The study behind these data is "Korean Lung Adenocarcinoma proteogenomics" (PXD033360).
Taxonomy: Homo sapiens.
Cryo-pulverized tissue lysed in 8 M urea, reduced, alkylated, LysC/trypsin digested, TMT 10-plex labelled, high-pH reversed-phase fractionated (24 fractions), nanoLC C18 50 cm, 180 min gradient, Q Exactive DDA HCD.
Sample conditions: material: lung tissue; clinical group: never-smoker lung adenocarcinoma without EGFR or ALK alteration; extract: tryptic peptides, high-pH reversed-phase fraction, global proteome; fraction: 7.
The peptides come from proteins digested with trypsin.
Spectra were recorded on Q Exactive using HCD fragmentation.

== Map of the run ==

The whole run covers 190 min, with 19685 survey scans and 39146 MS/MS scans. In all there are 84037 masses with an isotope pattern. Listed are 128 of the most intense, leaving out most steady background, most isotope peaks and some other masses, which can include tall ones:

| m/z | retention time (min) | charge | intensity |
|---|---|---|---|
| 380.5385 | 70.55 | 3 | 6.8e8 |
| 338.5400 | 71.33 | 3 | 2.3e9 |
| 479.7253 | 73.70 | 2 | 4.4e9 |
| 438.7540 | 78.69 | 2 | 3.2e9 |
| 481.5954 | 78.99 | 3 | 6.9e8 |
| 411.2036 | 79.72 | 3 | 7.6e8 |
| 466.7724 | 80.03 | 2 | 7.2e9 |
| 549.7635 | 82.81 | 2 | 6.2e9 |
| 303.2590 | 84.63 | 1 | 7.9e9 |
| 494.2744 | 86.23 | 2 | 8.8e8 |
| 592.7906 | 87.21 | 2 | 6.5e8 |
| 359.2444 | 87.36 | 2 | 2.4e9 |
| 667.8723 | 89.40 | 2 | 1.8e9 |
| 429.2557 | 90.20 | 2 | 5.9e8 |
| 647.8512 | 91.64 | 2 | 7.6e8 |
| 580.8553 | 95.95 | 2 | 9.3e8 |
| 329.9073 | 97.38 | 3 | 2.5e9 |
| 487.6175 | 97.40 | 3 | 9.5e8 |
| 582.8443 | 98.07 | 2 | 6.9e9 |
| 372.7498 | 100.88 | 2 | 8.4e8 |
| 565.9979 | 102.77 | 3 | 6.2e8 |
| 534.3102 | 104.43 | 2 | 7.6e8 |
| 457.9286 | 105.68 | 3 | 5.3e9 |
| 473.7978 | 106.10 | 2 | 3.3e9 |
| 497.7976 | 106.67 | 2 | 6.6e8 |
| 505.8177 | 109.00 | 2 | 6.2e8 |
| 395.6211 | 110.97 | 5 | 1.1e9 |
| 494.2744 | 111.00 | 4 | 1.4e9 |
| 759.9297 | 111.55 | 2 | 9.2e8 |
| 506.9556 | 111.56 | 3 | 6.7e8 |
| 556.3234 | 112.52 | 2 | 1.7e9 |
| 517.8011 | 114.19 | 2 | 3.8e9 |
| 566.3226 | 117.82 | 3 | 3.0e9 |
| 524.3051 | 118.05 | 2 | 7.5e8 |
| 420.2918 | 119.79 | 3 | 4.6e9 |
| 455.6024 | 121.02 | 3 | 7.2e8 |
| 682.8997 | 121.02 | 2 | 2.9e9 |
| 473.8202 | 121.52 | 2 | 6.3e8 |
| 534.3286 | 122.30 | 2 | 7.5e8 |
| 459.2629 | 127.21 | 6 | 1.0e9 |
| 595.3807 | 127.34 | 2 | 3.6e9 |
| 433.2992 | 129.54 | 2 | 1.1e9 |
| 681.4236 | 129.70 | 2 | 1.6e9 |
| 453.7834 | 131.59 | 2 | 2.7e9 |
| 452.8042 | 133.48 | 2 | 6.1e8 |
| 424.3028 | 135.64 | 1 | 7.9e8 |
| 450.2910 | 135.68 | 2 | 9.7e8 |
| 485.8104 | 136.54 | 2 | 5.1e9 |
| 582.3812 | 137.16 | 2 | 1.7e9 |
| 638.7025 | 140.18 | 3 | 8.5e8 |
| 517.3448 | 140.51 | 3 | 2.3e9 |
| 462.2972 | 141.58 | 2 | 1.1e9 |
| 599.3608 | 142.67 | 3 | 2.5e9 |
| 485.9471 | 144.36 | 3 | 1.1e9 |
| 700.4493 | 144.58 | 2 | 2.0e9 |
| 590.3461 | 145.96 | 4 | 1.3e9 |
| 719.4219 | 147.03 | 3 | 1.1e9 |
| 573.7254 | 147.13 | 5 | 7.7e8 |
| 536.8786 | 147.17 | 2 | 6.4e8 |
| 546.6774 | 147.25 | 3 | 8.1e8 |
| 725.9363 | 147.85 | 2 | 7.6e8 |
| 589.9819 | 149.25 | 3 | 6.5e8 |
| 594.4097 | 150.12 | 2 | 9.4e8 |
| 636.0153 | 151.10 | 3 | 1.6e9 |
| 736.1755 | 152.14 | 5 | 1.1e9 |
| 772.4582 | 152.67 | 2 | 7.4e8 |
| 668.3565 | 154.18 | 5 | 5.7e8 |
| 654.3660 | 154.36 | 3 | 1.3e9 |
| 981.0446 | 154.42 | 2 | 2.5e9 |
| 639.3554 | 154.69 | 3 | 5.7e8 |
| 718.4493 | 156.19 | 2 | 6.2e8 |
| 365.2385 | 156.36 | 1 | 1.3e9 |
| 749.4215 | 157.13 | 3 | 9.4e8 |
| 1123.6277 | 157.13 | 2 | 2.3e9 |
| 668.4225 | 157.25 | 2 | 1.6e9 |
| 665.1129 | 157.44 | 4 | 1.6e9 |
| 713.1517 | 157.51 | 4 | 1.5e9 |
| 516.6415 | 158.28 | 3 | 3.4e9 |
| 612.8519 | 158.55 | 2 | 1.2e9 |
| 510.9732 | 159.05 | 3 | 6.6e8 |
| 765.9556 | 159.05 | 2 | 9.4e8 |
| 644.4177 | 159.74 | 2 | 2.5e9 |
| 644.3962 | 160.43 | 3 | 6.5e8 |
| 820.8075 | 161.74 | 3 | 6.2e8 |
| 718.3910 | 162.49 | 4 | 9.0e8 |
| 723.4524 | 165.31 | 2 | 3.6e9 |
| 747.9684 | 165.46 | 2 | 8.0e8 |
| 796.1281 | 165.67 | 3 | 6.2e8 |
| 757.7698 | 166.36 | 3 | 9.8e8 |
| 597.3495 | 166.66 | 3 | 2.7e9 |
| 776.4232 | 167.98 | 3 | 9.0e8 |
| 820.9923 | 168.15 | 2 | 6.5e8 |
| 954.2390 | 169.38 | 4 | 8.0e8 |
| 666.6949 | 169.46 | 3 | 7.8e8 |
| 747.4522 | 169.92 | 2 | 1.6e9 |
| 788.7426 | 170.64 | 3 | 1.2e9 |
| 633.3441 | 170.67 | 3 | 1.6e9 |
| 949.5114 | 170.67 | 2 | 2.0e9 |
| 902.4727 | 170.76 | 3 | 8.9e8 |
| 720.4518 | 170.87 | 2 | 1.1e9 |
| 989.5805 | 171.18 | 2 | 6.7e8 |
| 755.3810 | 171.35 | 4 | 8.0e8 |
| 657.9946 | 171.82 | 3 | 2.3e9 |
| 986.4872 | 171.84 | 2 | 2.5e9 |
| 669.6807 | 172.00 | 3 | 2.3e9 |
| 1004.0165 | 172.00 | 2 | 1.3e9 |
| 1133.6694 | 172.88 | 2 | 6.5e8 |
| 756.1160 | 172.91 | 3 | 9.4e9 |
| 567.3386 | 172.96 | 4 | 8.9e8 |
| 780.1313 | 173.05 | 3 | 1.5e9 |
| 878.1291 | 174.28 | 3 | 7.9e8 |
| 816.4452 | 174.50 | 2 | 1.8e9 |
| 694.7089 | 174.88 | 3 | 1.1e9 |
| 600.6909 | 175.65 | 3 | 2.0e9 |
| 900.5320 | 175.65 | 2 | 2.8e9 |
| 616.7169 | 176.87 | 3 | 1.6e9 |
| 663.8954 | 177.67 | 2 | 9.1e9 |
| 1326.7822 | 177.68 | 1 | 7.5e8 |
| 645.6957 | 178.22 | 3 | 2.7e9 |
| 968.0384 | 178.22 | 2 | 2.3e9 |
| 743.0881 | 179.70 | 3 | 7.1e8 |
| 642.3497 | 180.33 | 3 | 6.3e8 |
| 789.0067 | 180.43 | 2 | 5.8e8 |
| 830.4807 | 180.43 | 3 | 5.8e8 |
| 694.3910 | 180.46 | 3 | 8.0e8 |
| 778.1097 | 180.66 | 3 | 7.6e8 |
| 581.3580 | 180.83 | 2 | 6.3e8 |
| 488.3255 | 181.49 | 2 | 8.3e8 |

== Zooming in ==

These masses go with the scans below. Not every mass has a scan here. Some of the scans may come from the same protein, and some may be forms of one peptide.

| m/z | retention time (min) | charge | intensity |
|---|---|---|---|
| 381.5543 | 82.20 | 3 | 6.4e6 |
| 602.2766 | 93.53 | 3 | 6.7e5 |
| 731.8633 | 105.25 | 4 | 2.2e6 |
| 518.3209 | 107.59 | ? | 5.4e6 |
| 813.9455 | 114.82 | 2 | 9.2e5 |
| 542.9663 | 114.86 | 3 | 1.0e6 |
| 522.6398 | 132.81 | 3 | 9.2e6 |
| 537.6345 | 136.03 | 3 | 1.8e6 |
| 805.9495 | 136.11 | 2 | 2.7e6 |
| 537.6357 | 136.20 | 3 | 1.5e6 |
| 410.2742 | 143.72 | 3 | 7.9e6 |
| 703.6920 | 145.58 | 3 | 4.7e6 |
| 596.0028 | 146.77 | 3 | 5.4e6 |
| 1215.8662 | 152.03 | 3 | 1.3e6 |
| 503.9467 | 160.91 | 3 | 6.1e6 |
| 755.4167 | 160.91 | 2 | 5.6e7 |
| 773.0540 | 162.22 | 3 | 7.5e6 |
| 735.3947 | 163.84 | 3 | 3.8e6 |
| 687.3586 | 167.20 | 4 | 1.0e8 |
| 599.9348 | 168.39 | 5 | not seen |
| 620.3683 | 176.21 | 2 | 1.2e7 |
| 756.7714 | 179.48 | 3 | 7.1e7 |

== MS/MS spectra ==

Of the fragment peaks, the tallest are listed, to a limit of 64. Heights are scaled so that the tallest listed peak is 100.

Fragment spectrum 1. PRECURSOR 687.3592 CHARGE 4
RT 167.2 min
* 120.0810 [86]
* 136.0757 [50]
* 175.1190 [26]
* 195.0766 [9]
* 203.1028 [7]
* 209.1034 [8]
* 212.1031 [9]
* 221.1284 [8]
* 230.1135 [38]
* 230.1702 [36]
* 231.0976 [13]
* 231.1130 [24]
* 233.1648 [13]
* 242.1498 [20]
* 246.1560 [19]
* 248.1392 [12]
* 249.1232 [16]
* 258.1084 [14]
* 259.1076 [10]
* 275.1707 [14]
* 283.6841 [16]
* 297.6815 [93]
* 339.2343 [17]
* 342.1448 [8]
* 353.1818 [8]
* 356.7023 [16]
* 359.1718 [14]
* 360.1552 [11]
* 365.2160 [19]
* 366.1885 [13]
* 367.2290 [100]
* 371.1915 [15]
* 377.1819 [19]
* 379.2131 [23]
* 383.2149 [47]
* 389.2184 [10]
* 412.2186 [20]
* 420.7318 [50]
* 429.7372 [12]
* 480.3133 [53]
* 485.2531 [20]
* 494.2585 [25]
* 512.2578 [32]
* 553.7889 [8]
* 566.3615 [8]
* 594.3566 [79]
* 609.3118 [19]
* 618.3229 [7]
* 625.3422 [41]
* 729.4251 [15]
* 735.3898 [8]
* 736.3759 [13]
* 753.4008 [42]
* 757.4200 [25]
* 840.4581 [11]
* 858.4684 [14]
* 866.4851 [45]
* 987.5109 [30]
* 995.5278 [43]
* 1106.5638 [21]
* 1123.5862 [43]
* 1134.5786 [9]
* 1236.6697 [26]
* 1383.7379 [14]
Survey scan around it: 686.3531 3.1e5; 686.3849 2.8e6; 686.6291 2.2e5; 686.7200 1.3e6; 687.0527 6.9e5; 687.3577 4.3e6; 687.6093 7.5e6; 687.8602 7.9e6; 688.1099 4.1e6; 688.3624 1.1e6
Ion assignments: [(175.1190, "y1"), (246.1560, "y2"), (383.2149, "y3"), (512.2578, "y4"), (625.3422, "y5"), (753.4008, "y6"), (866.4851, "y7"), (995.5278, "y8"), (1123.5862, "y9"), (1236.6697, "y10"), (1383.7379, "y11"), (367.2290, "b1"), (480.3133, "b2"), (594.3566, "b3"), (297.6815, "b3^2"), (757.4200, "b4"), (379.2131, "b4^2"), (858.4684, "b5"), (429.7372, "b5^2"), (987.5109, "b6"), (494.2585, "b6^2"), (1134.5786, "b7"), (618.3229, "b8^2"), (366.1885, "y3-NH3"), (735.3898, "y6-H2O"), (736.3759, "y6-NH3"), (1106.5638, "y9-NH3"), (553.7889, "y9-NH3^2"), (840.4581, "b5-H2O"), (420.7318, "b5-H2O^2"), (485.2531, "b6-H2O^2"), (609.3118, "b8-H2O^2"), (339.2343, "a1"), (566.3615, "a3"), (729.4251, "a4"), (203.1028, "internal TE-CO"), (209.1034, "internal HA"), (212.1031, "internal TQ-H2O"), (221.1284, "internal FT-CO"), (230.1135, "internal TQ"), (231.0976, "internal TE"), (231.1130, "internal FT-H2O"), (242.1498, "internal LQ"), (249.1232, "internal FT"), (258.1084, "internal QE"), (353.1818, "internal LQE-H2O"), (359.1718, "internal FTQ-H2O"), (371.1915, "internal LQE"), (377.1819, "internal FTQ"), (389.2184, "internal QFL"), (120.0810, "immonium F"), (136.0757, "immonium Y"), (230.1702, "whole tag")]
Best candidate: (tmt)-HLNYTEFTQFLQELQLEHAR
Conf.: 99%
Protein: Electrogenic aspartate/glutamate antiporter SLC25A12, mitochondrial (SLC25A12, O75746)

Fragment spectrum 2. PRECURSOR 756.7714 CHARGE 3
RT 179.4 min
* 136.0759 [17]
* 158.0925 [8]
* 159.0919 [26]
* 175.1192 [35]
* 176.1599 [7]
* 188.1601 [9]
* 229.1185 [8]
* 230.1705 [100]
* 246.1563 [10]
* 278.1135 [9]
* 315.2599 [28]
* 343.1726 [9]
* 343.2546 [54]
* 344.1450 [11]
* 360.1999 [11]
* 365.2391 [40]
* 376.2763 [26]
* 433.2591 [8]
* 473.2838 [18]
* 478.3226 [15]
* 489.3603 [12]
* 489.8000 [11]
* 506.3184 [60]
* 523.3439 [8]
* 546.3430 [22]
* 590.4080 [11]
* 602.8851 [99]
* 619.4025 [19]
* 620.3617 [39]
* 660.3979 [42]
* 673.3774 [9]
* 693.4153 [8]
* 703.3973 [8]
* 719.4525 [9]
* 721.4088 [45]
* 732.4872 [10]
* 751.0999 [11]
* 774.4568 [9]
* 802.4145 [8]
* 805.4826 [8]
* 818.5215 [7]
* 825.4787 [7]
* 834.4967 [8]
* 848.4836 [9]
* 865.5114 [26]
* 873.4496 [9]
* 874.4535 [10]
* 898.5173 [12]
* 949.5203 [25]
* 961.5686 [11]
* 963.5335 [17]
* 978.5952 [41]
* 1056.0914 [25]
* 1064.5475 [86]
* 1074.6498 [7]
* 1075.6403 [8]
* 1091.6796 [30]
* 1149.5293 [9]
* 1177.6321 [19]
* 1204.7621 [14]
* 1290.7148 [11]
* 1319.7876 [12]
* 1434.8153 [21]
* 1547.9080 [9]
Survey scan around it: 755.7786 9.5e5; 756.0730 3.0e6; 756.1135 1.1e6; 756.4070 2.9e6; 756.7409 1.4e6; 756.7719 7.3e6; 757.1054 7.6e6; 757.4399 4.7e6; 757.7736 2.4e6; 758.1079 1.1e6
Ion assignments: [(175.1192, "y1"), (865.5114, "y7"), (433.2591, "y7^2"), (1434.8153, "y11"), (1547.9080, "y12"), (774.4568, "y12^2"), (620.3617, "b3"), (721.4088, "b4"), (834.4967, "b5"), (158.0925, "y1-NH3"), (848.4836, "y7-NH3"), (703.3973, "b4-H2O"), (365.2391, "a1"), (693.4153, "a4"), (751.0999, "precursor-NH3^3"), (136.0759, "immonium Y"), (159.0919, "immonium W"), (230.1705, "whole tag")]
Best candidate: (tmt)-YNLTLIWNRHMT(-h2o)ILIR
Conf.: 35%
Protein: Mucin-6 (MUC6, Q6W4X9), if the peptide is right

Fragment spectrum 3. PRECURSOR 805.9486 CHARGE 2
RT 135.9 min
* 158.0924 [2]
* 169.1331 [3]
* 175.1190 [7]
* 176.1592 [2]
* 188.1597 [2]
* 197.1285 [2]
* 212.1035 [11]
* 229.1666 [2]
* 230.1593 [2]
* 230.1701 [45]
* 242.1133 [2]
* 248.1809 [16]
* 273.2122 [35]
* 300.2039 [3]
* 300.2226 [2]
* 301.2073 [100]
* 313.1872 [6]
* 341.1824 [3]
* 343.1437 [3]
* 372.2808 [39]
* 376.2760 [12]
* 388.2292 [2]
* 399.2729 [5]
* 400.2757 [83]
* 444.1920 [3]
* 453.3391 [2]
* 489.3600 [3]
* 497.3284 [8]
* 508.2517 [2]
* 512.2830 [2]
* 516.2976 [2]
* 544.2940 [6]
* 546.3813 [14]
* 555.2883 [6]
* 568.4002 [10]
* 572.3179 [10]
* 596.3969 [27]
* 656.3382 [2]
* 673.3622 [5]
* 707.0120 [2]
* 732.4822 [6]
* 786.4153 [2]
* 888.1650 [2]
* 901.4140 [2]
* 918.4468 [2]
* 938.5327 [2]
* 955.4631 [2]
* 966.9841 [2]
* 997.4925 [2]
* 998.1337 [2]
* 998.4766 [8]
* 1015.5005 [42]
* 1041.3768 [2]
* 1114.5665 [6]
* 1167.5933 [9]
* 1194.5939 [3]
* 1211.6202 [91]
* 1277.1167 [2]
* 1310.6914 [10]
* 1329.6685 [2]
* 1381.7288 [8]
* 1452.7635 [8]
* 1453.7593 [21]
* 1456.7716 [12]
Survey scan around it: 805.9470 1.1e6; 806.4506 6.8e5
Ion assignments: [(175.1190, "y1"), (388.2292, "y4"), (572.3179, "y6"), (673.3622, "y7"), (918.4468, "y9"), (1015.5005, "y10"), (508.2517, "y10^2"), (1114.5665, "y11"), (1211.6202, "y12"), (1310.6914, "y13"), (301.2073, "b1"), (400.2757, "b2"), (497.3284, "b3"), (596.3969, "b4"), (938.5327, "b7"), (158.0924, "y1-NH3"), (555.2883, "y6-NH3"), (656.3382, "y7-NH3"), (901.4140, "y9-NH3"), (997.4925, "y10-H2O"), (998.4766, "y10-NH3"), (1194.5939, "y12-NH3"), (273.2122, "a1"), (372.2808, "a2"), (568.4002, "a4"), (169.1331, "internal VP-CO"), (197.1285, "internal VP"), (212.1035, "internal PN"), (242.1133, "internal PSG"), (341.1824, "internal PSGV"), (343.1437, "internal PNM"), (444.1920, "internal PNMT"), (230.1701, "whole tag")]
Best candidate: (tmt)-AVPVPNMTPSGVGR
Conf.: 99%
Protein: Pyridoxal-dependent decarboxylase domain-containing protein 1 (PDXDC1, Q6P996)

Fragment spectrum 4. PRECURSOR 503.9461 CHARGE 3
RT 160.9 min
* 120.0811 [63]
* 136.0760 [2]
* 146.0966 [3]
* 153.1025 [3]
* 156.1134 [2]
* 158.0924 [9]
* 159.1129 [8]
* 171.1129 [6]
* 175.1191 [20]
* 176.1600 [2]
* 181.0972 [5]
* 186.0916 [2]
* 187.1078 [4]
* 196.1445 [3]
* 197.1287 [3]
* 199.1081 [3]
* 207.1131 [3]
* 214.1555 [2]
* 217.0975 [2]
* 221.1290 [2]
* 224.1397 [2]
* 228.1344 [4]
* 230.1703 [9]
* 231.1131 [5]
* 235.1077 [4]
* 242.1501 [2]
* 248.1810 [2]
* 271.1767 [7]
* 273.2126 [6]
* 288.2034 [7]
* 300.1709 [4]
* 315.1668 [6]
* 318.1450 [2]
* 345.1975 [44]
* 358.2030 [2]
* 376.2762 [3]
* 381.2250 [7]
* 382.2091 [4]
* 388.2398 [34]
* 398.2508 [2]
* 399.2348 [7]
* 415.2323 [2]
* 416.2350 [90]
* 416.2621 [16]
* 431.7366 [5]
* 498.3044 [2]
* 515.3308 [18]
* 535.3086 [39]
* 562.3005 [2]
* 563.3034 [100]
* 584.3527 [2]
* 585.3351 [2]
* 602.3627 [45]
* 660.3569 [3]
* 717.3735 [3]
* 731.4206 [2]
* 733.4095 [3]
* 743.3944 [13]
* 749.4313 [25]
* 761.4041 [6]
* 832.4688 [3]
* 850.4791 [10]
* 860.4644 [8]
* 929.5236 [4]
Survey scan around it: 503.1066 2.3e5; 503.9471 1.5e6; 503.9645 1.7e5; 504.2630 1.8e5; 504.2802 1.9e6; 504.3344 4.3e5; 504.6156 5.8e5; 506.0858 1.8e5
Ion assignments: [(175.1191, "y1"), (288.2034, "y2"), (416.2621, "y3"), (515.3308, "y4"), (602.3627, "y5"), (749.4313, "y6"), (850.4791, "y7"), (345.1975, "b1"), (416.2350, "b2"), (563.3034, "b3"), (660.3569, "b4"), (761.4041, "b5"), (158.0924, "y1-NH3"), (271.1767, "y2-NH3"), (398.2508, "y3-H2O"), (399.2348, "y3-NH3"), (498.3044, "y4-NH3"), (584.3527, "y5-H2O"), (585.3351, "y5-NH3"), (731.4206, "y6-H2O"), (832.4688, "y7-H2O"), (929.5236, "y8-H2O"), (743.3944, "b5-H2O"), (388.2398, "a2"), (535.3086, "a3"), (733.4095, "a5"), (159.1129, "internal SV-CO"), (171.1129, "internal PT-CO"), (181.0972, "internal PT-H2O"), (187.1078, "internal SV"), (199.1081, "internal PT"), (207.1131, "internal FS-CO"), (214.1555, "internal QL-CO"), (217.0975, "internal FS-H2O"), (228.1344, "internal VQ"), (235.1077, "internal FS"), (242.1501, "internal QL"), (315.1668, "internal SVQ"), (120.0811, "immonium F"), (230.1703, "whole tag")]
Best candidate: (tmt)-DAFPTFSVQLR
Conf.: 99%
Protein: Mucin-6 (MUC6, Q6W4X9)

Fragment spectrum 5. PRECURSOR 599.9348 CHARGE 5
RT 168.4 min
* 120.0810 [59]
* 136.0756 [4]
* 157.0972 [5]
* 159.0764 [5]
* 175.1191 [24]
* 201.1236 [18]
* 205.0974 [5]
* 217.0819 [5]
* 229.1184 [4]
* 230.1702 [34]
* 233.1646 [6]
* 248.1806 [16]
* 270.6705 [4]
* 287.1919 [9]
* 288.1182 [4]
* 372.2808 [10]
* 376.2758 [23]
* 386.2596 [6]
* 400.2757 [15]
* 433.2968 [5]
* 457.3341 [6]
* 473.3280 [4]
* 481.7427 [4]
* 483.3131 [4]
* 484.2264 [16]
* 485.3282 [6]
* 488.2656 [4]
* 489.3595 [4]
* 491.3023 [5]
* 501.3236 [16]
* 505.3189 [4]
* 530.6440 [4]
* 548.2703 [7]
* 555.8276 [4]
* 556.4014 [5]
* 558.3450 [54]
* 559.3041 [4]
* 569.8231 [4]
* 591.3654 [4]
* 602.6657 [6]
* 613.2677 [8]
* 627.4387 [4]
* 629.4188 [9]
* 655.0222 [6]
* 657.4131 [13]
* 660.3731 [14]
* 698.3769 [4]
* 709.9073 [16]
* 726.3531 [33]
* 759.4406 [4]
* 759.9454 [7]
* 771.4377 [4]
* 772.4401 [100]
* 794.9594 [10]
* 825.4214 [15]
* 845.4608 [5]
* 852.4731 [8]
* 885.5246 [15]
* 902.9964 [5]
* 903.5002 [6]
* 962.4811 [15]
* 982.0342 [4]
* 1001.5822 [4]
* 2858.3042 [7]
Ion assignments: [(175.1191, "y1"), (484.2264, "y4"), (613.2677, "y5"), (205.0974, "y5^3"), (726.3531, "y6"), (825.4214, "y7"), (962.4811, "y8"), (481.7427, "y8^2"), (660.3731, "y9^2"), (709.9073, "y10^2"), (759.4406, "y11^2"), (794.9594, "y12^2"), (852.4731, "y13^2"), (902.9964, "y14^2"), (982.0342, "y16^2"), (655.0222, "y16^3"), (287.1919, "b1"), (400.2757, "b2"), (501.3236, "b3"), (558.3450, "b4"), (657.4131, "b5"), (772.4401, "b6"), (885.5246, "b7"), (483.3131, "b3-H2O"), (372.2808, "a2"), (473.3280, "a3"), (629.4188, "a5"), (157.0972, "internal GV"), (159.0764, "internal TG"), (201.1236, "internal DL-CO"), (217.0819, "internal TD"), (229.1184, "internal DL"), (288.1182, "internal TDA"), (457.3341, "internal VK(tmt)"), (556.4014, "internal VVK(tmt)"), (627.4387, "internal AVVK(tmt)"), (120.0810, "immonium F"), (230.1702, "whole tag"), (759.9454, "y11^2 M+1"), (903.5002, "y14^2 M+1")]
Best candidate: (tmt)-GITGVDLFGTTDAVVK(tmt)HVLEGHDR at M+1
Conf.: 99%
Protein: Coatomer subunit alpha (COPA, P53621)

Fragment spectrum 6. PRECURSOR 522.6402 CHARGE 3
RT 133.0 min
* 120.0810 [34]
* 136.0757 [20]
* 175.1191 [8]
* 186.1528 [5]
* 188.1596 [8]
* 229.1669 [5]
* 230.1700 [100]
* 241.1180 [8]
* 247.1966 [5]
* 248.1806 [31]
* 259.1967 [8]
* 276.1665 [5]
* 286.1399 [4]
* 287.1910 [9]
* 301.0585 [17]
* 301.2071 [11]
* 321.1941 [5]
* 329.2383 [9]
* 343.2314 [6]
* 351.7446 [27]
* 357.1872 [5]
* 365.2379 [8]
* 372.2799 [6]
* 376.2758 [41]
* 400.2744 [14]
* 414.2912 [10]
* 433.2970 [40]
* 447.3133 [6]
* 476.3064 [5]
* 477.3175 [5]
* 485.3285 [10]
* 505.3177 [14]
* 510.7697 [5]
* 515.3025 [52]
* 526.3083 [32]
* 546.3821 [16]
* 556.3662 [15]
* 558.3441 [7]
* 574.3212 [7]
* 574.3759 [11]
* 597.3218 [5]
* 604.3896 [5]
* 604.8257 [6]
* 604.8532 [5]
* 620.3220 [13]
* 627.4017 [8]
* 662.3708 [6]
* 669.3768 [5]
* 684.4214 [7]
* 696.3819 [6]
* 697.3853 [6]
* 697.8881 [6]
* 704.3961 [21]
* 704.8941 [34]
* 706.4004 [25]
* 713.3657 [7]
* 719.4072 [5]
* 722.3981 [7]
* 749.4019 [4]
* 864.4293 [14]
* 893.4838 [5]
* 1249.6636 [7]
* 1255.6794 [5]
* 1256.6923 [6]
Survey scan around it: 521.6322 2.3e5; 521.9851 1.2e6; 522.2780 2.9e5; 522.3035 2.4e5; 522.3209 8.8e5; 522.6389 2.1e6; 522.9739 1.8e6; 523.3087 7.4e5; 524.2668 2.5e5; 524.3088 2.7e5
Ion assignments: [(376.2758, "y1"), (433.2970, "y2"), (546.3821, "y3"), (351.7446, "y4^2"), (526.3083, "y7^2"), (287.1910, "b1"), (400.2744, "b2"), (515.3025, "b3"), (662.3708, "b4"), (749.4019, "b5"), (864.4293, "b6"), (510.7697, "b7^2"), (343.2314, "y4-NH3^2"), (259.1967, "a1"), (372.2799, "a2"), (120.0810, "immonium F"), (230.1700, "whole tag")]
Best candidate: (tmt)-GLDFSDRIGK(tmt)
Conf.: 99%
Protein: Dynactin subunit 2 (DCTN2, Q13561)

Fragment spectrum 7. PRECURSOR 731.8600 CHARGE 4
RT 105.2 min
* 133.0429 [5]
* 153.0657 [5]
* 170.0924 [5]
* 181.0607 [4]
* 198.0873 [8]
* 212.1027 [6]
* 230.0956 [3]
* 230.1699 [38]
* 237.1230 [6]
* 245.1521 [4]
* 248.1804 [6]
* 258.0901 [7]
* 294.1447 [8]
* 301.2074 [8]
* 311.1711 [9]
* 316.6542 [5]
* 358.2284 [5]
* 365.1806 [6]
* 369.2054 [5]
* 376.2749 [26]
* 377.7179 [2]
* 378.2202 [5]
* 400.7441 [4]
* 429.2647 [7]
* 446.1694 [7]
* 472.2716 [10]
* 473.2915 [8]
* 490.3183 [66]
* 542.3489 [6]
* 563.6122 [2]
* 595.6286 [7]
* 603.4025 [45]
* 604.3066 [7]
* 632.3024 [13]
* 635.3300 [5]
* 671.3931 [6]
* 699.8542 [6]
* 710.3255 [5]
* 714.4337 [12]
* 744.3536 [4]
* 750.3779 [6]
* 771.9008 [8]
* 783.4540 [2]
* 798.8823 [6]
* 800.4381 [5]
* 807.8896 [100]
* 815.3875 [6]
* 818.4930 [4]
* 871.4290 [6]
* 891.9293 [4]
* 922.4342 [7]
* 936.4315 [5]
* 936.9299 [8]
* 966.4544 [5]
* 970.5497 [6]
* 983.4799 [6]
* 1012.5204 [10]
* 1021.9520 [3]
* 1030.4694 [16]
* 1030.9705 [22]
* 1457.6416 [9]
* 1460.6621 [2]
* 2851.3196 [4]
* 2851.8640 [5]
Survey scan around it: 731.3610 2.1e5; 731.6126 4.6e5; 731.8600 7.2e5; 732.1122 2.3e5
Ion assignments: [(376.2749, "y1"), (490.3183, "y2"), (603.4025, "y3"), (818.4930, "y5"), (301.2074, "b1"), (358.2284, "b2"), (472.2716, "b3"), (632.3024, "b4"), (871.4290, "b7"), (635.3300, "b10^2"), (699.8542, "b11^2"), (750.3779, "b12^2"), (807.8896, "b13^2"), (936.4315, "b15^2"), (473.2915, "y2-NH3"), (714.4337, "y4-NH3"), (400.7441, "y5-H2O^2"), (798.8823, "b13-H2O^2"), (604.3066, "a4"), (230.0956, "internal C(cam)P-CO"), (258.0901, "internal C(cam)P"), (133.0429, "immonium C(cam)"), (230.1699, "whole tag"), (936.9299, "b15^2 M+1")]
Best candidate: (tmt)-AGNC(cam)PAALERETDPC(cam)SM(ox)SQLNK(tmt) at M+1
Conf.: 95%
Protein: Mucin-6 (MUC6, Q6W4X9)

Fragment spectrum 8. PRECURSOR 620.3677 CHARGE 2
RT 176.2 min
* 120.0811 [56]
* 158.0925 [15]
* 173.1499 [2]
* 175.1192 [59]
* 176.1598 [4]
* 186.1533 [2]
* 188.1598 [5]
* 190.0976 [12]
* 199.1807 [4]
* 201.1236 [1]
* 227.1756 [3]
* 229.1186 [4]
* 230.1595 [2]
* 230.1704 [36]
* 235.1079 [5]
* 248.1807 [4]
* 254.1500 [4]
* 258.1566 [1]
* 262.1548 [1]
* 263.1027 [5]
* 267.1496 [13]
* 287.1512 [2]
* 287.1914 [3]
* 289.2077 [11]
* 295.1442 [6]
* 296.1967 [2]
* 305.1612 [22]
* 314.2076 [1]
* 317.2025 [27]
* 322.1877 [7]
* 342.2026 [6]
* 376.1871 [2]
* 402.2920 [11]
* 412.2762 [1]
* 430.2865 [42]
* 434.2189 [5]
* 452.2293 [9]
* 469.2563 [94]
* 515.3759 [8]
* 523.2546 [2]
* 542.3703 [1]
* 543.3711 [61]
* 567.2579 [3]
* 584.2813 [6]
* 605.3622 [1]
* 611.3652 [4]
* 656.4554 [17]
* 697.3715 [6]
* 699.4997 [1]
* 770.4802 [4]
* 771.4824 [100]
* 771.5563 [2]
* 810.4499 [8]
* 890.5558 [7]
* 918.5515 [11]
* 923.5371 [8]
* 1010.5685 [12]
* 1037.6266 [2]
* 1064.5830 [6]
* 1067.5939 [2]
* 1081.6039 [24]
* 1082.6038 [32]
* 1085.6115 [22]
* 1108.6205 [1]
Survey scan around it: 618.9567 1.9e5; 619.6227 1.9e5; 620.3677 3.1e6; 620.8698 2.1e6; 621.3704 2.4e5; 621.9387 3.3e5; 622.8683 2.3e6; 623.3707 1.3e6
Ion assignments: [(175.1192, "y1"), (322.1877, "y2"), (469.2563, "y3"), (584.2813, "y4"), (697.3715, "y5"), (810.4499, "y6"), (923.5371, "y7"), (317.2025, "b1"), (430.2865, "b2"), (543.3711, "b3"), (656.4554, "b4"), (771.4824, "b5"), (918.5515, "b6"), (158.0925, "y1-NH3"), (305.1612, "y2-NH3"), (452.2293, "y3-NH3"), (567.2579, "y4-NH3"), (412.2762, "b2-H2O"), (289.2077, "a1"), (402.2920, "a2"), (515.3759, "a3"), (890.5558, "a6"), (611.3652, "precursor-H2O^2"), (199.1807, "internal LL-CO"), (201.1236, "internal ID-CO"), (227.1756, "internal LL"), (229.1186, "internal ID"), (235.1079, "internal DF-CO"), (263.1027, "internal DF"), (267.1496, "internal FF-CO"), (295.1442, "internal FF"), (342.2026, "internal LID"), (376.1871, "internal IDF"), (523.2546, "internal IDFF"), (120.0811, "immonium F"), (230.1704, "whole tag")]
Best candidate: (tmt)-SLLIDFFR
Conf.: 99%
Protein: Ribosome production factor 2 homolog (RPF2, Q9H7B2)

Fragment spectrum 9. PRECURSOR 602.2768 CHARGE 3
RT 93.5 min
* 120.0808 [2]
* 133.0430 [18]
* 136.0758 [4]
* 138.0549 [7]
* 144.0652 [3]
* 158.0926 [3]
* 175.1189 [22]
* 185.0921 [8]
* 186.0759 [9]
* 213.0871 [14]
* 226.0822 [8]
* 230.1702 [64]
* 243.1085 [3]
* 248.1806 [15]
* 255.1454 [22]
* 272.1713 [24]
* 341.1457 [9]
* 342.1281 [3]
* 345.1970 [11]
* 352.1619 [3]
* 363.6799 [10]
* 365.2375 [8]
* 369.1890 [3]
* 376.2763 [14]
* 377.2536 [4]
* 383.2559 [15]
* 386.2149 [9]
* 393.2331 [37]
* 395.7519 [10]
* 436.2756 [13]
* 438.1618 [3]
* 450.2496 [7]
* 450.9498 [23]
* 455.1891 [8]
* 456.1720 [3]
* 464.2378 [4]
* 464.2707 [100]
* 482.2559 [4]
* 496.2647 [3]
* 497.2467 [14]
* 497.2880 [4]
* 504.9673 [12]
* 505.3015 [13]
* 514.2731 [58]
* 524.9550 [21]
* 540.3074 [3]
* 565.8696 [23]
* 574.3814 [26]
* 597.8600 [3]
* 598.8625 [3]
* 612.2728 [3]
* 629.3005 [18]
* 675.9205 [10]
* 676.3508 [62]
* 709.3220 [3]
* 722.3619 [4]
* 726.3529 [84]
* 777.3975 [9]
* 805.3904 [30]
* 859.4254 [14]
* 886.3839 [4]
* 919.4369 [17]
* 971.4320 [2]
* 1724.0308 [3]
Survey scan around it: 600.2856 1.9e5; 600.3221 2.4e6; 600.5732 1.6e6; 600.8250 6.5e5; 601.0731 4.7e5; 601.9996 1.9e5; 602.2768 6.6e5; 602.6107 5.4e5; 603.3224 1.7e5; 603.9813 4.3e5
Ion assignments: [(175.1189, "y1"), (272.1713, "y2"), (386.2149, "y3"), (514.2731, "y4"), (629.3005, "y5"), (726.3529, "y6"), (363.6799, "y6^2"), (886.3839, "y7"), (393.2331, "b1"), (464.2707, "b2"), (676.3508, "b4"), (805.3904, "b5"), (919.4369, "b6"), (158.0926, "y1-NH3"), (255.1454, "y2-NH3"), (369.1890, "y3-NH3"), (496.2647, "y4-H2O"), (497.2467, "y4-NH3"), (612.2728, "y5-NH3"), (709.3220, "y6-NH3"), (365.2375, "a1"), (436.2756, "a2"), (777.3975, "a5"), (185.0921, "internal PD-CO"), (213.0871, "internal PD"), (243.1085, "internal QN"), (341.1457, "internal PDQ"), (342.1281, "internal PDE"), (455.1891, "internal PDQN"), (456.1720, "internal PDEN"), (133.0430, "immonium C(cam)"), (136.0758, "immonium Y"), (230.1702, "whole tag")]
Best candidate: (tmt)-YAPDENC(cam)PDQNPR
Conf.: 99%
Protein: Cell surface hyaluronidase CEMIP2 (CEMIP2, Q9UHN6)

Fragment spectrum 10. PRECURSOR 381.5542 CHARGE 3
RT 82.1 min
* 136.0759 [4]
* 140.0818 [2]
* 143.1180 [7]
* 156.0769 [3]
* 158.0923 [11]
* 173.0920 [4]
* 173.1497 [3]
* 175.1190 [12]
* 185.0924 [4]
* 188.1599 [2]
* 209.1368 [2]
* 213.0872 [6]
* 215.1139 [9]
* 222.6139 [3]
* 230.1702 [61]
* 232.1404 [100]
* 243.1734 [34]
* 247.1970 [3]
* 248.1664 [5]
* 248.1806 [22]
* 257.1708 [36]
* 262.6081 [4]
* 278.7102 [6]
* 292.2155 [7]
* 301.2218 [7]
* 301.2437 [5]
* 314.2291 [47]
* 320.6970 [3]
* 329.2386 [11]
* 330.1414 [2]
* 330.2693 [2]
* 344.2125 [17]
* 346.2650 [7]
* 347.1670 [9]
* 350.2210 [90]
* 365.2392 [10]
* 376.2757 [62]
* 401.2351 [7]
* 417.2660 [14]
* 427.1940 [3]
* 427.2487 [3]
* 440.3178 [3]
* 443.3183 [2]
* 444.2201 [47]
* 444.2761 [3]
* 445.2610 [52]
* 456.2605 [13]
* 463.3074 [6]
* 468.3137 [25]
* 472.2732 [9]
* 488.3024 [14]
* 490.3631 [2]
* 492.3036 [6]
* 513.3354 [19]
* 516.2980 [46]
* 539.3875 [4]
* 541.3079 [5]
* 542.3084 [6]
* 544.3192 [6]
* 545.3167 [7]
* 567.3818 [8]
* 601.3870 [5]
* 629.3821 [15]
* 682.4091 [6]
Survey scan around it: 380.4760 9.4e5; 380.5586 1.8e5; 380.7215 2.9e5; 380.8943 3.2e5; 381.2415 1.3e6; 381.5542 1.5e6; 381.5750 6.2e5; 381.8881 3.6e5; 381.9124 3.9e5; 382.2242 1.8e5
Ion assignments: [(175.1190, "y1"), (232.1404, "y2"), (347.1670, "y3"), (444.2201, "y4"), (222.6139, "y4^2"), (329.2386, "b1"), (243.1734, "b2^2"), (350.2210, "b4^2"), (456.2605, "b6^2"), (158.0923, "y1-NH3"), (215.1139, "y2-NH3"), (330.1414, "y3-NH3"), (427.1940, "y4-NH3"), (468.3137, "b2-NH3"), (567.3818, "b3-NH3"), (682.4091, "b4-NH3"), (301.2437, "a1"), (185.0924, "internal DP-CO"), (213.0872, "internal DP"), (230.1702, "whole tag")]
Best candidate: (tmt)-VRVDPDGR
Conf.: 99%
Protein: Cleavage and polyadenylation specificity factor subunit 1 (CPSF1, Q10570)

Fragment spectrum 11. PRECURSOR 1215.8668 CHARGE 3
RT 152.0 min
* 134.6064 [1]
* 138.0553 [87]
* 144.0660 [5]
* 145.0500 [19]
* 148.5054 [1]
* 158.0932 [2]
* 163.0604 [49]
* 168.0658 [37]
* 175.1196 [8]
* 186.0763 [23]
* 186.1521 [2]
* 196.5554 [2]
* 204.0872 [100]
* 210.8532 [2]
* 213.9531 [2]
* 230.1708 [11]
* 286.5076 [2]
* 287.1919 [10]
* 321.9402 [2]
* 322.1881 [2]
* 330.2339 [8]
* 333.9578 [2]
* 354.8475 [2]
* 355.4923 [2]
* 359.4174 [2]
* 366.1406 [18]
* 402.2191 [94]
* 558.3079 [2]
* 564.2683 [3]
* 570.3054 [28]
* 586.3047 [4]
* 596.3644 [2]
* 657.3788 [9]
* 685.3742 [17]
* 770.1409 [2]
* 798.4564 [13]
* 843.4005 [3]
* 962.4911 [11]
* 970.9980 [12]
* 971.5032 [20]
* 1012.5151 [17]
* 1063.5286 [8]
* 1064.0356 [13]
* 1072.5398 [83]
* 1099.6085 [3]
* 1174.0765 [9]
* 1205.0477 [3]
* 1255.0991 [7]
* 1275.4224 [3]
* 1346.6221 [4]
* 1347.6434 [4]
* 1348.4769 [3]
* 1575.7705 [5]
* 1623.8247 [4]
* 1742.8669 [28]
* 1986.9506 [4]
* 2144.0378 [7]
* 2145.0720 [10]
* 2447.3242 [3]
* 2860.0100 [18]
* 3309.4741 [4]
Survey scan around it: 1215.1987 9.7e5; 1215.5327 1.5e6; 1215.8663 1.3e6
Ion assignments: [(175.1196, "y1"), (322.1881, "y2"), (570.3054, "y4"), (843.4005, "y7"), (287.1919, "b1"), (402.2191, "b2"), (586.3047, "b4"), (685.3742, "b5"), (798.4564, "b6"), (158.0932, "y1-NH3"), (558.3079, "a4"), (657.3788, "a5"), (138.0553, "ox HexNAc fragment"), (144.0660, "ox HexNAc fragment"), (168.0658, "ox HexNAc-2H2O"), (186.0763, "ox HexNAc-H2O"), (204.0872, "ox HexNAc"), (366.1406, "ox HexHexNAc"), (970.9980, "Y0^2"), (1072.5398, "Y1^2"), (1174.0765, "Y2^2"), (1255.0991, "Y3^2"), (230.1708, "whole tag"), (971.5032, "Y0^2 M+1")]
Best candidate: (tmt)-GDPSVISVN(HexNAc2Hex8)GTDFTFR at M+2
Conf.: 90%
Protein: Cell surface hyaluronidase CEMIP2 (CEMIP2, Q9UHN6)

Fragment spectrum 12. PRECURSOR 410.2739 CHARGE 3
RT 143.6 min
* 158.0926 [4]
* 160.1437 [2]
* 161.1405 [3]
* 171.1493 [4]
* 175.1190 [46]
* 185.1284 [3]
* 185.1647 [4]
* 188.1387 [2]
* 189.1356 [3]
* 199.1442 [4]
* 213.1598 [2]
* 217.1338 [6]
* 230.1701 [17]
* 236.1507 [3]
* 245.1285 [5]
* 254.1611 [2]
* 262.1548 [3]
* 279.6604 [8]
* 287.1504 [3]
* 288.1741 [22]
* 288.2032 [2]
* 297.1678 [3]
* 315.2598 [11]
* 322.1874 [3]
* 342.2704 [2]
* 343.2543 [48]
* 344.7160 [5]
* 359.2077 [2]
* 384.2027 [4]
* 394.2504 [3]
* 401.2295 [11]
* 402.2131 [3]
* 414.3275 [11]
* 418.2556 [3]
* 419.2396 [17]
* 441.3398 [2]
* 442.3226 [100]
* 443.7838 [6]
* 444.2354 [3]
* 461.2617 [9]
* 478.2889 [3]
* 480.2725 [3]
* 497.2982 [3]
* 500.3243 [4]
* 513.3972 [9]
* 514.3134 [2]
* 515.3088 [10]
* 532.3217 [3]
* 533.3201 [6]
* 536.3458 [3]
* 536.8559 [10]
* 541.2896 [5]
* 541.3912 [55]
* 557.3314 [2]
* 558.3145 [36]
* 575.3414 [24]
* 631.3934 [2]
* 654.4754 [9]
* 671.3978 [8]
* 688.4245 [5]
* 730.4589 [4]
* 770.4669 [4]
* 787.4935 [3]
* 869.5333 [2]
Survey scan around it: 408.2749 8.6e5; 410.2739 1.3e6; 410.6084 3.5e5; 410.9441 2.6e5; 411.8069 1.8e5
Ion assignments: [(175.1190, "y1"), (478.2889, "y3"), (575.3414, "y4"), (288.1741, "y4^2"), (688.4245, "y5"), (344.7160, "y5^2"), (787.4935, "y6"), (394.2504, "y6^2"), (443.7838, "y7^2"), (343.2543, "b1"), (442.3226, "b2"), (541.3912, "b3"), (654.4754, "b4"), (158.0926, "y1-NH3"), (461.2617, "y3-NH3"), (557.3314, "y4-H2O"), (558.3145, "y4-NH3"), (279.6604, "y4-NH3^2"), (671.3978, "y5-NH3"), (770.4669, "y6-NH3"), (869.5333, "y7-NH3"), (315.2598, "a1"), (414.3275, "a2"), (513.3972, "a3"), (171.1493, "internal VV-CO"), (185.1647, "internal VL-CO"), (199.1442, "internal VV"), (213.1598, "internal VL"), (217.1338, "internal PF-CO"), (245.1285, "internal PF"), (401.2295, "internal PFR"), (514.3134, "internal LPFR"), (230.1701, "whole tag")]
Best candidate: (tmt)-LVVLPFRR
Conf.: 99%
Protein: Cleavage and polyadenylation specificity factor subunit 1 (CPSF1, Q10570)

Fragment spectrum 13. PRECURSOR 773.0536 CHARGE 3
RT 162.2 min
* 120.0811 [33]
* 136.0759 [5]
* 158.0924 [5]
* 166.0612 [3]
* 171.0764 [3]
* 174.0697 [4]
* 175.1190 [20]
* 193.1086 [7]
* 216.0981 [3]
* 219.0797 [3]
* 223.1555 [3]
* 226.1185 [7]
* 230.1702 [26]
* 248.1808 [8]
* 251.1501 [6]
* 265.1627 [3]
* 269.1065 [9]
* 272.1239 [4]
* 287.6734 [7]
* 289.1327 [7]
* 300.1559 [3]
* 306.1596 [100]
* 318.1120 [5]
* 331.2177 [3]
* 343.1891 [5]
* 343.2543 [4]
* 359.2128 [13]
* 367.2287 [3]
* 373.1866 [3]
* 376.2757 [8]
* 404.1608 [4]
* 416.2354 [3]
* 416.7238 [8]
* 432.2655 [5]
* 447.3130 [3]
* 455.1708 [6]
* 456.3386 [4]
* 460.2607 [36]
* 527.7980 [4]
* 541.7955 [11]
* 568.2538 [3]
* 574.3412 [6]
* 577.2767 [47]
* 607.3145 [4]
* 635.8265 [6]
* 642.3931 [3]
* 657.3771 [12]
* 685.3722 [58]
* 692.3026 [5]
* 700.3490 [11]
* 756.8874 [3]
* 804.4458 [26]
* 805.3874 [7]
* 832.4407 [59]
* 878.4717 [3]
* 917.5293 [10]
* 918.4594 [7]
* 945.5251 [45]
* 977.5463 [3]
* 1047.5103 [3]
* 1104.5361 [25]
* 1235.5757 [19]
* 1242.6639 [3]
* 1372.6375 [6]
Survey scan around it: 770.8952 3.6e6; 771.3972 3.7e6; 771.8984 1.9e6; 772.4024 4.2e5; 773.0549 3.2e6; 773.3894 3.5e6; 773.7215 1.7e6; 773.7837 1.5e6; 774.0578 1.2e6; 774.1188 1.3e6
Ion assignments: [(175.1190, "y1"), (306.1596, "y2"), (577.2767, "y5"), (692.3026, "y6"), (805.3874, "y7"), (1047.5103, "y9"), (1104.5361, "y10"), (1235.5757, "y11"), (1372.6375, "y12"), (359.2128, "b1"), (460.2607, "b2"), (685.3722, "b4"), (832.4407, "b5"), (945.5251, "b6"), (541.7955, "b7^2"), (607.3145, "b8^2"), (635.8265, "b9^2"), (700.3490, "b10^2"), (756.8874, "b11^2"), (158.0924, "y1-NH3"), (289.1327, "y2-NH3"), (404.1608, "y3-NH3"), (331.2177, "a1"), (432.2655, "a2"), (657.3771, "a4"), (804.4458, "a5"), (917.5293, "a6"), (223.1555, "internal LH-CO"), (226.1185, "internal PQ"), (251.1501, "internal LH"), (269.1065, "internal HM"), (272.1239, "internal DGV"), (300.1559, "internal GEI"), (318.1120, "internal MGE"), (373.1866, "internal PQF"), (455.1708, "internal HMGE"), (120.0811, "immonium F"), (230.1702, "whole tag")]
Best candidate: (tmt)-ETPQFLHMGEIIDGVDMR
Conf.: 99%
Protein: Cell surface hyaluronidase CEMIP2 (CEMIP2, Q9UHN6)

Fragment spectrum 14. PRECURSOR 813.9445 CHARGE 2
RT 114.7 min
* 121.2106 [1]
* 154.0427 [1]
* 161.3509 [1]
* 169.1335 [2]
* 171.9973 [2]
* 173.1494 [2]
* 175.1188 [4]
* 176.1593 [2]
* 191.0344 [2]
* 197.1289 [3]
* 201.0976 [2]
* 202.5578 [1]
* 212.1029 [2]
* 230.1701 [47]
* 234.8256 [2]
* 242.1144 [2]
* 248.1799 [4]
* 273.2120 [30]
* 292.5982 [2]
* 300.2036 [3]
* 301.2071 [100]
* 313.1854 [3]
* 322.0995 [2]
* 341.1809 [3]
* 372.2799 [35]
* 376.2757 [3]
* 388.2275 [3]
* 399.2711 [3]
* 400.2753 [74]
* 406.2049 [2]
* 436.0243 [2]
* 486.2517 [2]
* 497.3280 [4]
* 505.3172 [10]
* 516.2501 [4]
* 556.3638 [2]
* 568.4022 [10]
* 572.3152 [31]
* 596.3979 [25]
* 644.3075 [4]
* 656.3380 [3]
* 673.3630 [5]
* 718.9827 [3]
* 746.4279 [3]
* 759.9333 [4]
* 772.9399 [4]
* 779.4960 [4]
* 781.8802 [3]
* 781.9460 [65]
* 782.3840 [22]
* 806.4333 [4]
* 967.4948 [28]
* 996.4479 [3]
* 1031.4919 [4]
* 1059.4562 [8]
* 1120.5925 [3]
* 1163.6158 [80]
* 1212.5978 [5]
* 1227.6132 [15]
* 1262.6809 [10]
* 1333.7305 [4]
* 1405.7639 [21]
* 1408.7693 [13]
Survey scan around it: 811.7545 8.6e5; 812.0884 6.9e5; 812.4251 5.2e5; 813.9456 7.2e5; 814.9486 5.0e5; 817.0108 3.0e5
Compared with scan 3, this peptide measures about 15.99 Da heavier. Shared peaks include scan 3's b1, b2, b3, b4, y1, y4, y6 and y7. Shifted by that mass, divided by the ion's charge: scan 3's y10 to 1031.4919, y10^2 to 516.2501, y12 to 1227.6132.
Ion assignments: [(175.1188, "y1"), (388.2275, "y4"), (572.3152, "y6"), (673.3630, "y7"), (1031.4919, "y10"), (516.2501, "y10^2"), (1227.6132, "y12"), (301.2071, "b1"), (400.2753, "b2"), (497.3280, "b3"), (596.3979, "b4"), (656.3380, "y7-NH3"), (967.4948, "y10-CH4SO"), (1163.6158, "y12-CH4SO"), (1262.6809, "y13-CH4SO"), (273.2120, "a1"), (372.2799, "a2"), (568.4022, "a4"), (781.9460, "precursor-CH4SO^2"), (169.1335, "internal VP-CO"), (197.1289, "internal VP"), (212.1029, "internal PN"), (242.1144, "internal PSG"), (341.1809, "internal PSGV"), (230.1701, "whole tag")]
Best candidate: (tmt)-AVPVPNM(ox)TPSGVGR
Conf.: 99%
Protein: Pyridoxal-dependent decarboxylase domain-containing protein 1 (PDXDC1, Q6P996)

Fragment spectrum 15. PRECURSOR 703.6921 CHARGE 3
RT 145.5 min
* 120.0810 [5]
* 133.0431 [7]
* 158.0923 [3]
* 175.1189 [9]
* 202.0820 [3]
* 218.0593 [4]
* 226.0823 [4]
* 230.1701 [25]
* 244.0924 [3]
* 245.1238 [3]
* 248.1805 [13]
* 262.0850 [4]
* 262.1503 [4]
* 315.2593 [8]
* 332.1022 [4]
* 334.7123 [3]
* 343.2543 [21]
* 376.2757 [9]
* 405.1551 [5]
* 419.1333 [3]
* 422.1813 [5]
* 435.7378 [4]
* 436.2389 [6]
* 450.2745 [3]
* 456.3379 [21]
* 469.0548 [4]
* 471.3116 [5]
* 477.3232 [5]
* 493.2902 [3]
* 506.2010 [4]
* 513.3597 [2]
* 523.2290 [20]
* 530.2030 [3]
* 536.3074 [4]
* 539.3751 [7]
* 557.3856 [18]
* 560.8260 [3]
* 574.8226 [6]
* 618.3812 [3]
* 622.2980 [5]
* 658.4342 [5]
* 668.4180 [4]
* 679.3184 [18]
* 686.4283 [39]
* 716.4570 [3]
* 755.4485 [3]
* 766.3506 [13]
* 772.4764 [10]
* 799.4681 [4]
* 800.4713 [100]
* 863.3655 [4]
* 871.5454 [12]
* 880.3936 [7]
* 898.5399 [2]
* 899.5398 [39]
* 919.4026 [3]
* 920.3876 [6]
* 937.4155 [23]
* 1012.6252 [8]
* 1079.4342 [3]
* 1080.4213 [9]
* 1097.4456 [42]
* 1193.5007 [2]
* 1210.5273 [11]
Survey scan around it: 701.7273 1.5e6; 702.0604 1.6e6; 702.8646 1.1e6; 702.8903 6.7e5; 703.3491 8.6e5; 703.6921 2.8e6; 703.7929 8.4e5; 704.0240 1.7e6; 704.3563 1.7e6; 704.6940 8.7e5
Ion assignments: [(175.1189, "y1"), (262.1503, "y2"), (422.1813, "y3"), (523.2290, "y4"), (622.2980, "y5"), (679.3184, "y6"), (766.3506, "y7"), (880.3936, "y8"), (937.4155, "y9"), (1097.4456, "y10"), (1210.5273, "y11"), (343.2543, "b1"), (456.3379, "b2"), (557.3856, "b3"), (686.4283, "b4"), (800.4713, "b5"), (899.5398, "b6"), (1012.6252, "b7"), (158.0923, "y1-NH3"), (245.1238, "y2-NH3"), (405.1551, "y3-NH3"), (506.2010, "y4-NH3"), (863.3655, "y8-NH3"), (919.4026, "y9-H2O"), (920.3876, "y9-NH3"), (1079.4342, "y10-H2O"), (1080.4213, "y10-NH3"), (1193.5007, "y11-NH3"), (539.3751, "b3-H2O"), (668.4180, "b4-H2O"), (315.2593, "a1"), (658.4342, "a4"), (772.4764, "a5"), (871.5454, "a6"), (202.0820, "internal NS"), (218.0593, "internal C(cam)G"), (226.0823, "internal EN-H2O"), (244.0924, "internal EN"), (262.0850, "internal TC(cam)"), (332.1022, "internal C(cam)GN"), (419.1333, "internal C(cam)GNS"), (133.0431, "immonium C(cam)"), (230.1701, "whole tag")]
Best candidate: (tmt)-ILTENVIC(cam)GNSGVTC(cam)SR
Conf.: 99%
Protein: Mucin-6 (MUC6, Q6W4X9)

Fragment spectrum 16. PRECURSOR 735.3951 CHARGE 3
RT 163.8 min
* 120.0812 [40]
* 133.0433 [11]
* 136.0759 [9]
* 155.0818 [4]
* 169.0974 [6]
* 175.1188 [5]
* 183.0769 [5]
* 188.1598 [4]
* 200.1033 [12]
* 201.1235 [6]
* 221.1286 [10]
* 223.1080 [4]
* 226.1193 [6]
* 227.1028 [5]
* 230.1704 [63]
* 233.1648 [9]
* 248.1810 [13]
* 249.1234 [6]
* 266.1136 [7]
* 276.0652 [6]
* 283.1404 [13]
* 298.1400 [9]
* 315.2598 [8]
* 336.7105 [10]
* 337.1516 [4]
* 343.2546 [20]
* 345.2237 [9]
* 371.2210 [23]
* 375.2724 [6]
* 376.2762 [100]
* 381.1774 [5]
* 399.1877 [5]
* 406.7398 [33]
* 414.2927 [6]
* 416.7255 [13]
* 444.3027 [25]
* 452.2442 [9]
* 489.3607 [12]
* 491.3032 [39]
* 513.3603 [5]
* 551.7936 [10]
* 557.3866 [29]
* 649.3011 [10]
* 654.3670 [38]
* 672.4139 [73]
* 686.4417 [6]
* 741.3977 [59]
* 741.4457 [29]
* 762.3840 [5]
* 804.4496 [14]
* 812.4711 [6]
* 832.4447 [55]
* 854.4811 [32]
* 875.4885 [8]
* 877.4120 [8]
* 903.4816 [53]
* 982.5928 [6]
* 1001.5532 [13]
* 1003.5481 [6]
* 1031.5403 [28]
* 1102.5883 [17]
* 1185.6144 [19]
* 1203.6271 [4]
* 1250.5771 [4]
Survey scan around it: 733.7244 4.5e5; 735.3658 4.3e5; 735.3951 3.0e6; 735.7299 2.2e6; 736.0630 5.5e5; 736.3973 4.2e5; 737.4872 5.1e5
Ion assignments: [(376.2762, "y1"), (491.3032, "y2"), (654.3670, "y3"), (741.3977, "y4"), (854.4811, "y5"), (1001.5532, "y6"), (343.2546, "b1"), (444.3027, "b2"), (557.3866, "b3"), (672.4139, "b4"), (832.4447, "b5"), (903.4816, "b6"), (1031.5403, "b7"), (1203.6271, "b9"), (1185.6144, "b9-H2O"), (315.2598, "a1"), (804.4496, "a5"), (875.4885, "a6"), (1003.5481, "a7"), (1102.5883, "precursor^2"), (200.1033, "internal AQ"), (201.1235, "internal IS"), (221.1286, "internal TF-CO"), (249.1234, "internal TF"), (276.0652, "internal DC(cam)"), (120.0812, "immonium F"), (133.0433, "immonium C(cam)"), (136.0759, "immonium Y"), (230.1704, "whole tag")]
Best candidate: (tmt)-ITLDC(cam)AQATFISYDK(tmt)
Conf.: 99%
Protein: Cleavage and polyadenylation specificity factor subunit 1 (CPSF1, Q10570)

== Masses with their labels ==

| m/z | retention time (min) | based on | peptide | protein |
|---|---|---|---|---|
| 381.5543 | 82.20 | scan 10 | (tmt)-VRVDPDGR | CPSF1 |
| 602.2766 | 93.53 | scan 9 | (tmt)-YAPDENC(cam)PDQNPR | CEMIP2 |
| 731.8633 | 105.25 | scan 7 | (tmt)-AGNC(cam)PAALERETDPC(cam)SM(ox)SQLNK(tmt) at M+1 | MUC6 |
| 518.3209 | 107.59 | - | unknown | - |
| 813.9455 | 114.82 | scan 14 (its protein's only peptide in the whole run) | (tmt)-AVPVPNM(ox)TPSGVGR | PDXDC1 (rests on one peptide) |
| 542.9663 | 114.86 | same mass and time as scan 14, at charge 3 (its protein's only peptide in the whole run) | (tmt)-AVPVPNM(ox)TPSGVGR | PDXDC1 (rests on one peptide) |
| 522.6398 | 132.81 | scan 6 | (tmt)-GLDFSDRIGK(tmt) | DCTN2 |
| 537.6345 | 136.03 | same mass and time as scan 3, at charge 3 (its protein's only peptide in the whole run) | (tmt)-AVPVPNMTPSGVGR | PDXDC1 (rests on one peptide) |
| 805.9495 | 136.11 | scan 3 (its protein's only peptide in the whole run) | (tmt)-AVPVPNMTPSGVGR | PDXDC1 (rests on one peptide) |
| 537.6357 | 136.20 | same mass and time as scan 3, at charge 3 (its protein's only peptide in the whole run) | (tmt)-AVPVPNMTPSGVGR | PDXDC1 (rests on one peptide) |
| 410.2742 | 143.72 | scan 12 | (tmt)-LVVLPFRR | CPSF1 |
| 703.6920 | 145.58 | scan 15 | (tmt)-ILTENVIC(cam)GNSGVTC(cam)SR | MUC6 |
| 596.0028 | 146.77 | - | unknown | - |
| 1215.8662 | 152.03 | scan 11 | (tmt)-GDPSVISVN(HexNAc2Hex8)GTDFTFR at M+2 | CEMIP2 |
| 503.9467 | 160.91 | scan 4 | (tmt)-DAFPTFSVQLR | MUC6 |
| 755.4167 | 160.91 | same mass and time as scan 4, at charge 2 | (tmt)-DAFPTFSVQLR | MUC6 |
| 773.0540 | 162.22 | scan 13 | (tmt)-ETPQFLHMGEIIDGVDMR | CEMIP2 |
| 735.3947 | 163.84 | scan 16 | (tmt)-ITLDC(cam)AQATFISYDK(tmt) | CPSF1 |
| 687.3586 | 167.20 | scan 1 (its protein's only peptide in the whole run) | (tmt)-HLNYTEFTQFLQELQLEHAR | SLC25A12 (rests on one peptide) |
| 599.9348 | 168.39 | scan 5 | (tmt)-GITGVDLFGTTDAVVK(tmt)HVLEGHDR at M+1 | COPA |
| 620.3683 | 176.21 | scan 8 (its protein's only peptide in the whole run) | (tmt)-SLLIDFFR | RPF2 (rests on one peptide) |
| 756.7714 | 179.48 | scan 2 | (tmt)-YNLTLIWNRHMT(-h2o)ILIR (only a guess) | MUC6, if the peptide is right |

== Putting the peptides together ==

- Scans 4, 7 and 15: 3 peptides of Mucin-6 (MUC6, Q6W4X9). These scans cover residues 77-87, 564-585 and 910-926 of its 2439 residues. Scan 2 may belong here too.
- Scans 9, 11 and 13: 3 peptides of Cell surface hyaluronidase CEMIP2 (CEMIP2, Q9UHN6). These scans cover residues 107-119, 465-482 and 1226-1241 of its 1383 residues.
- Scans 10, 12 and 16: 3 peptides of Cleavage and polyadenylation specificity factor subunit 1 (CPSF1, Q10570). These scans cover residues 141-148, 159-166 and 320-334 of its 1443 residues.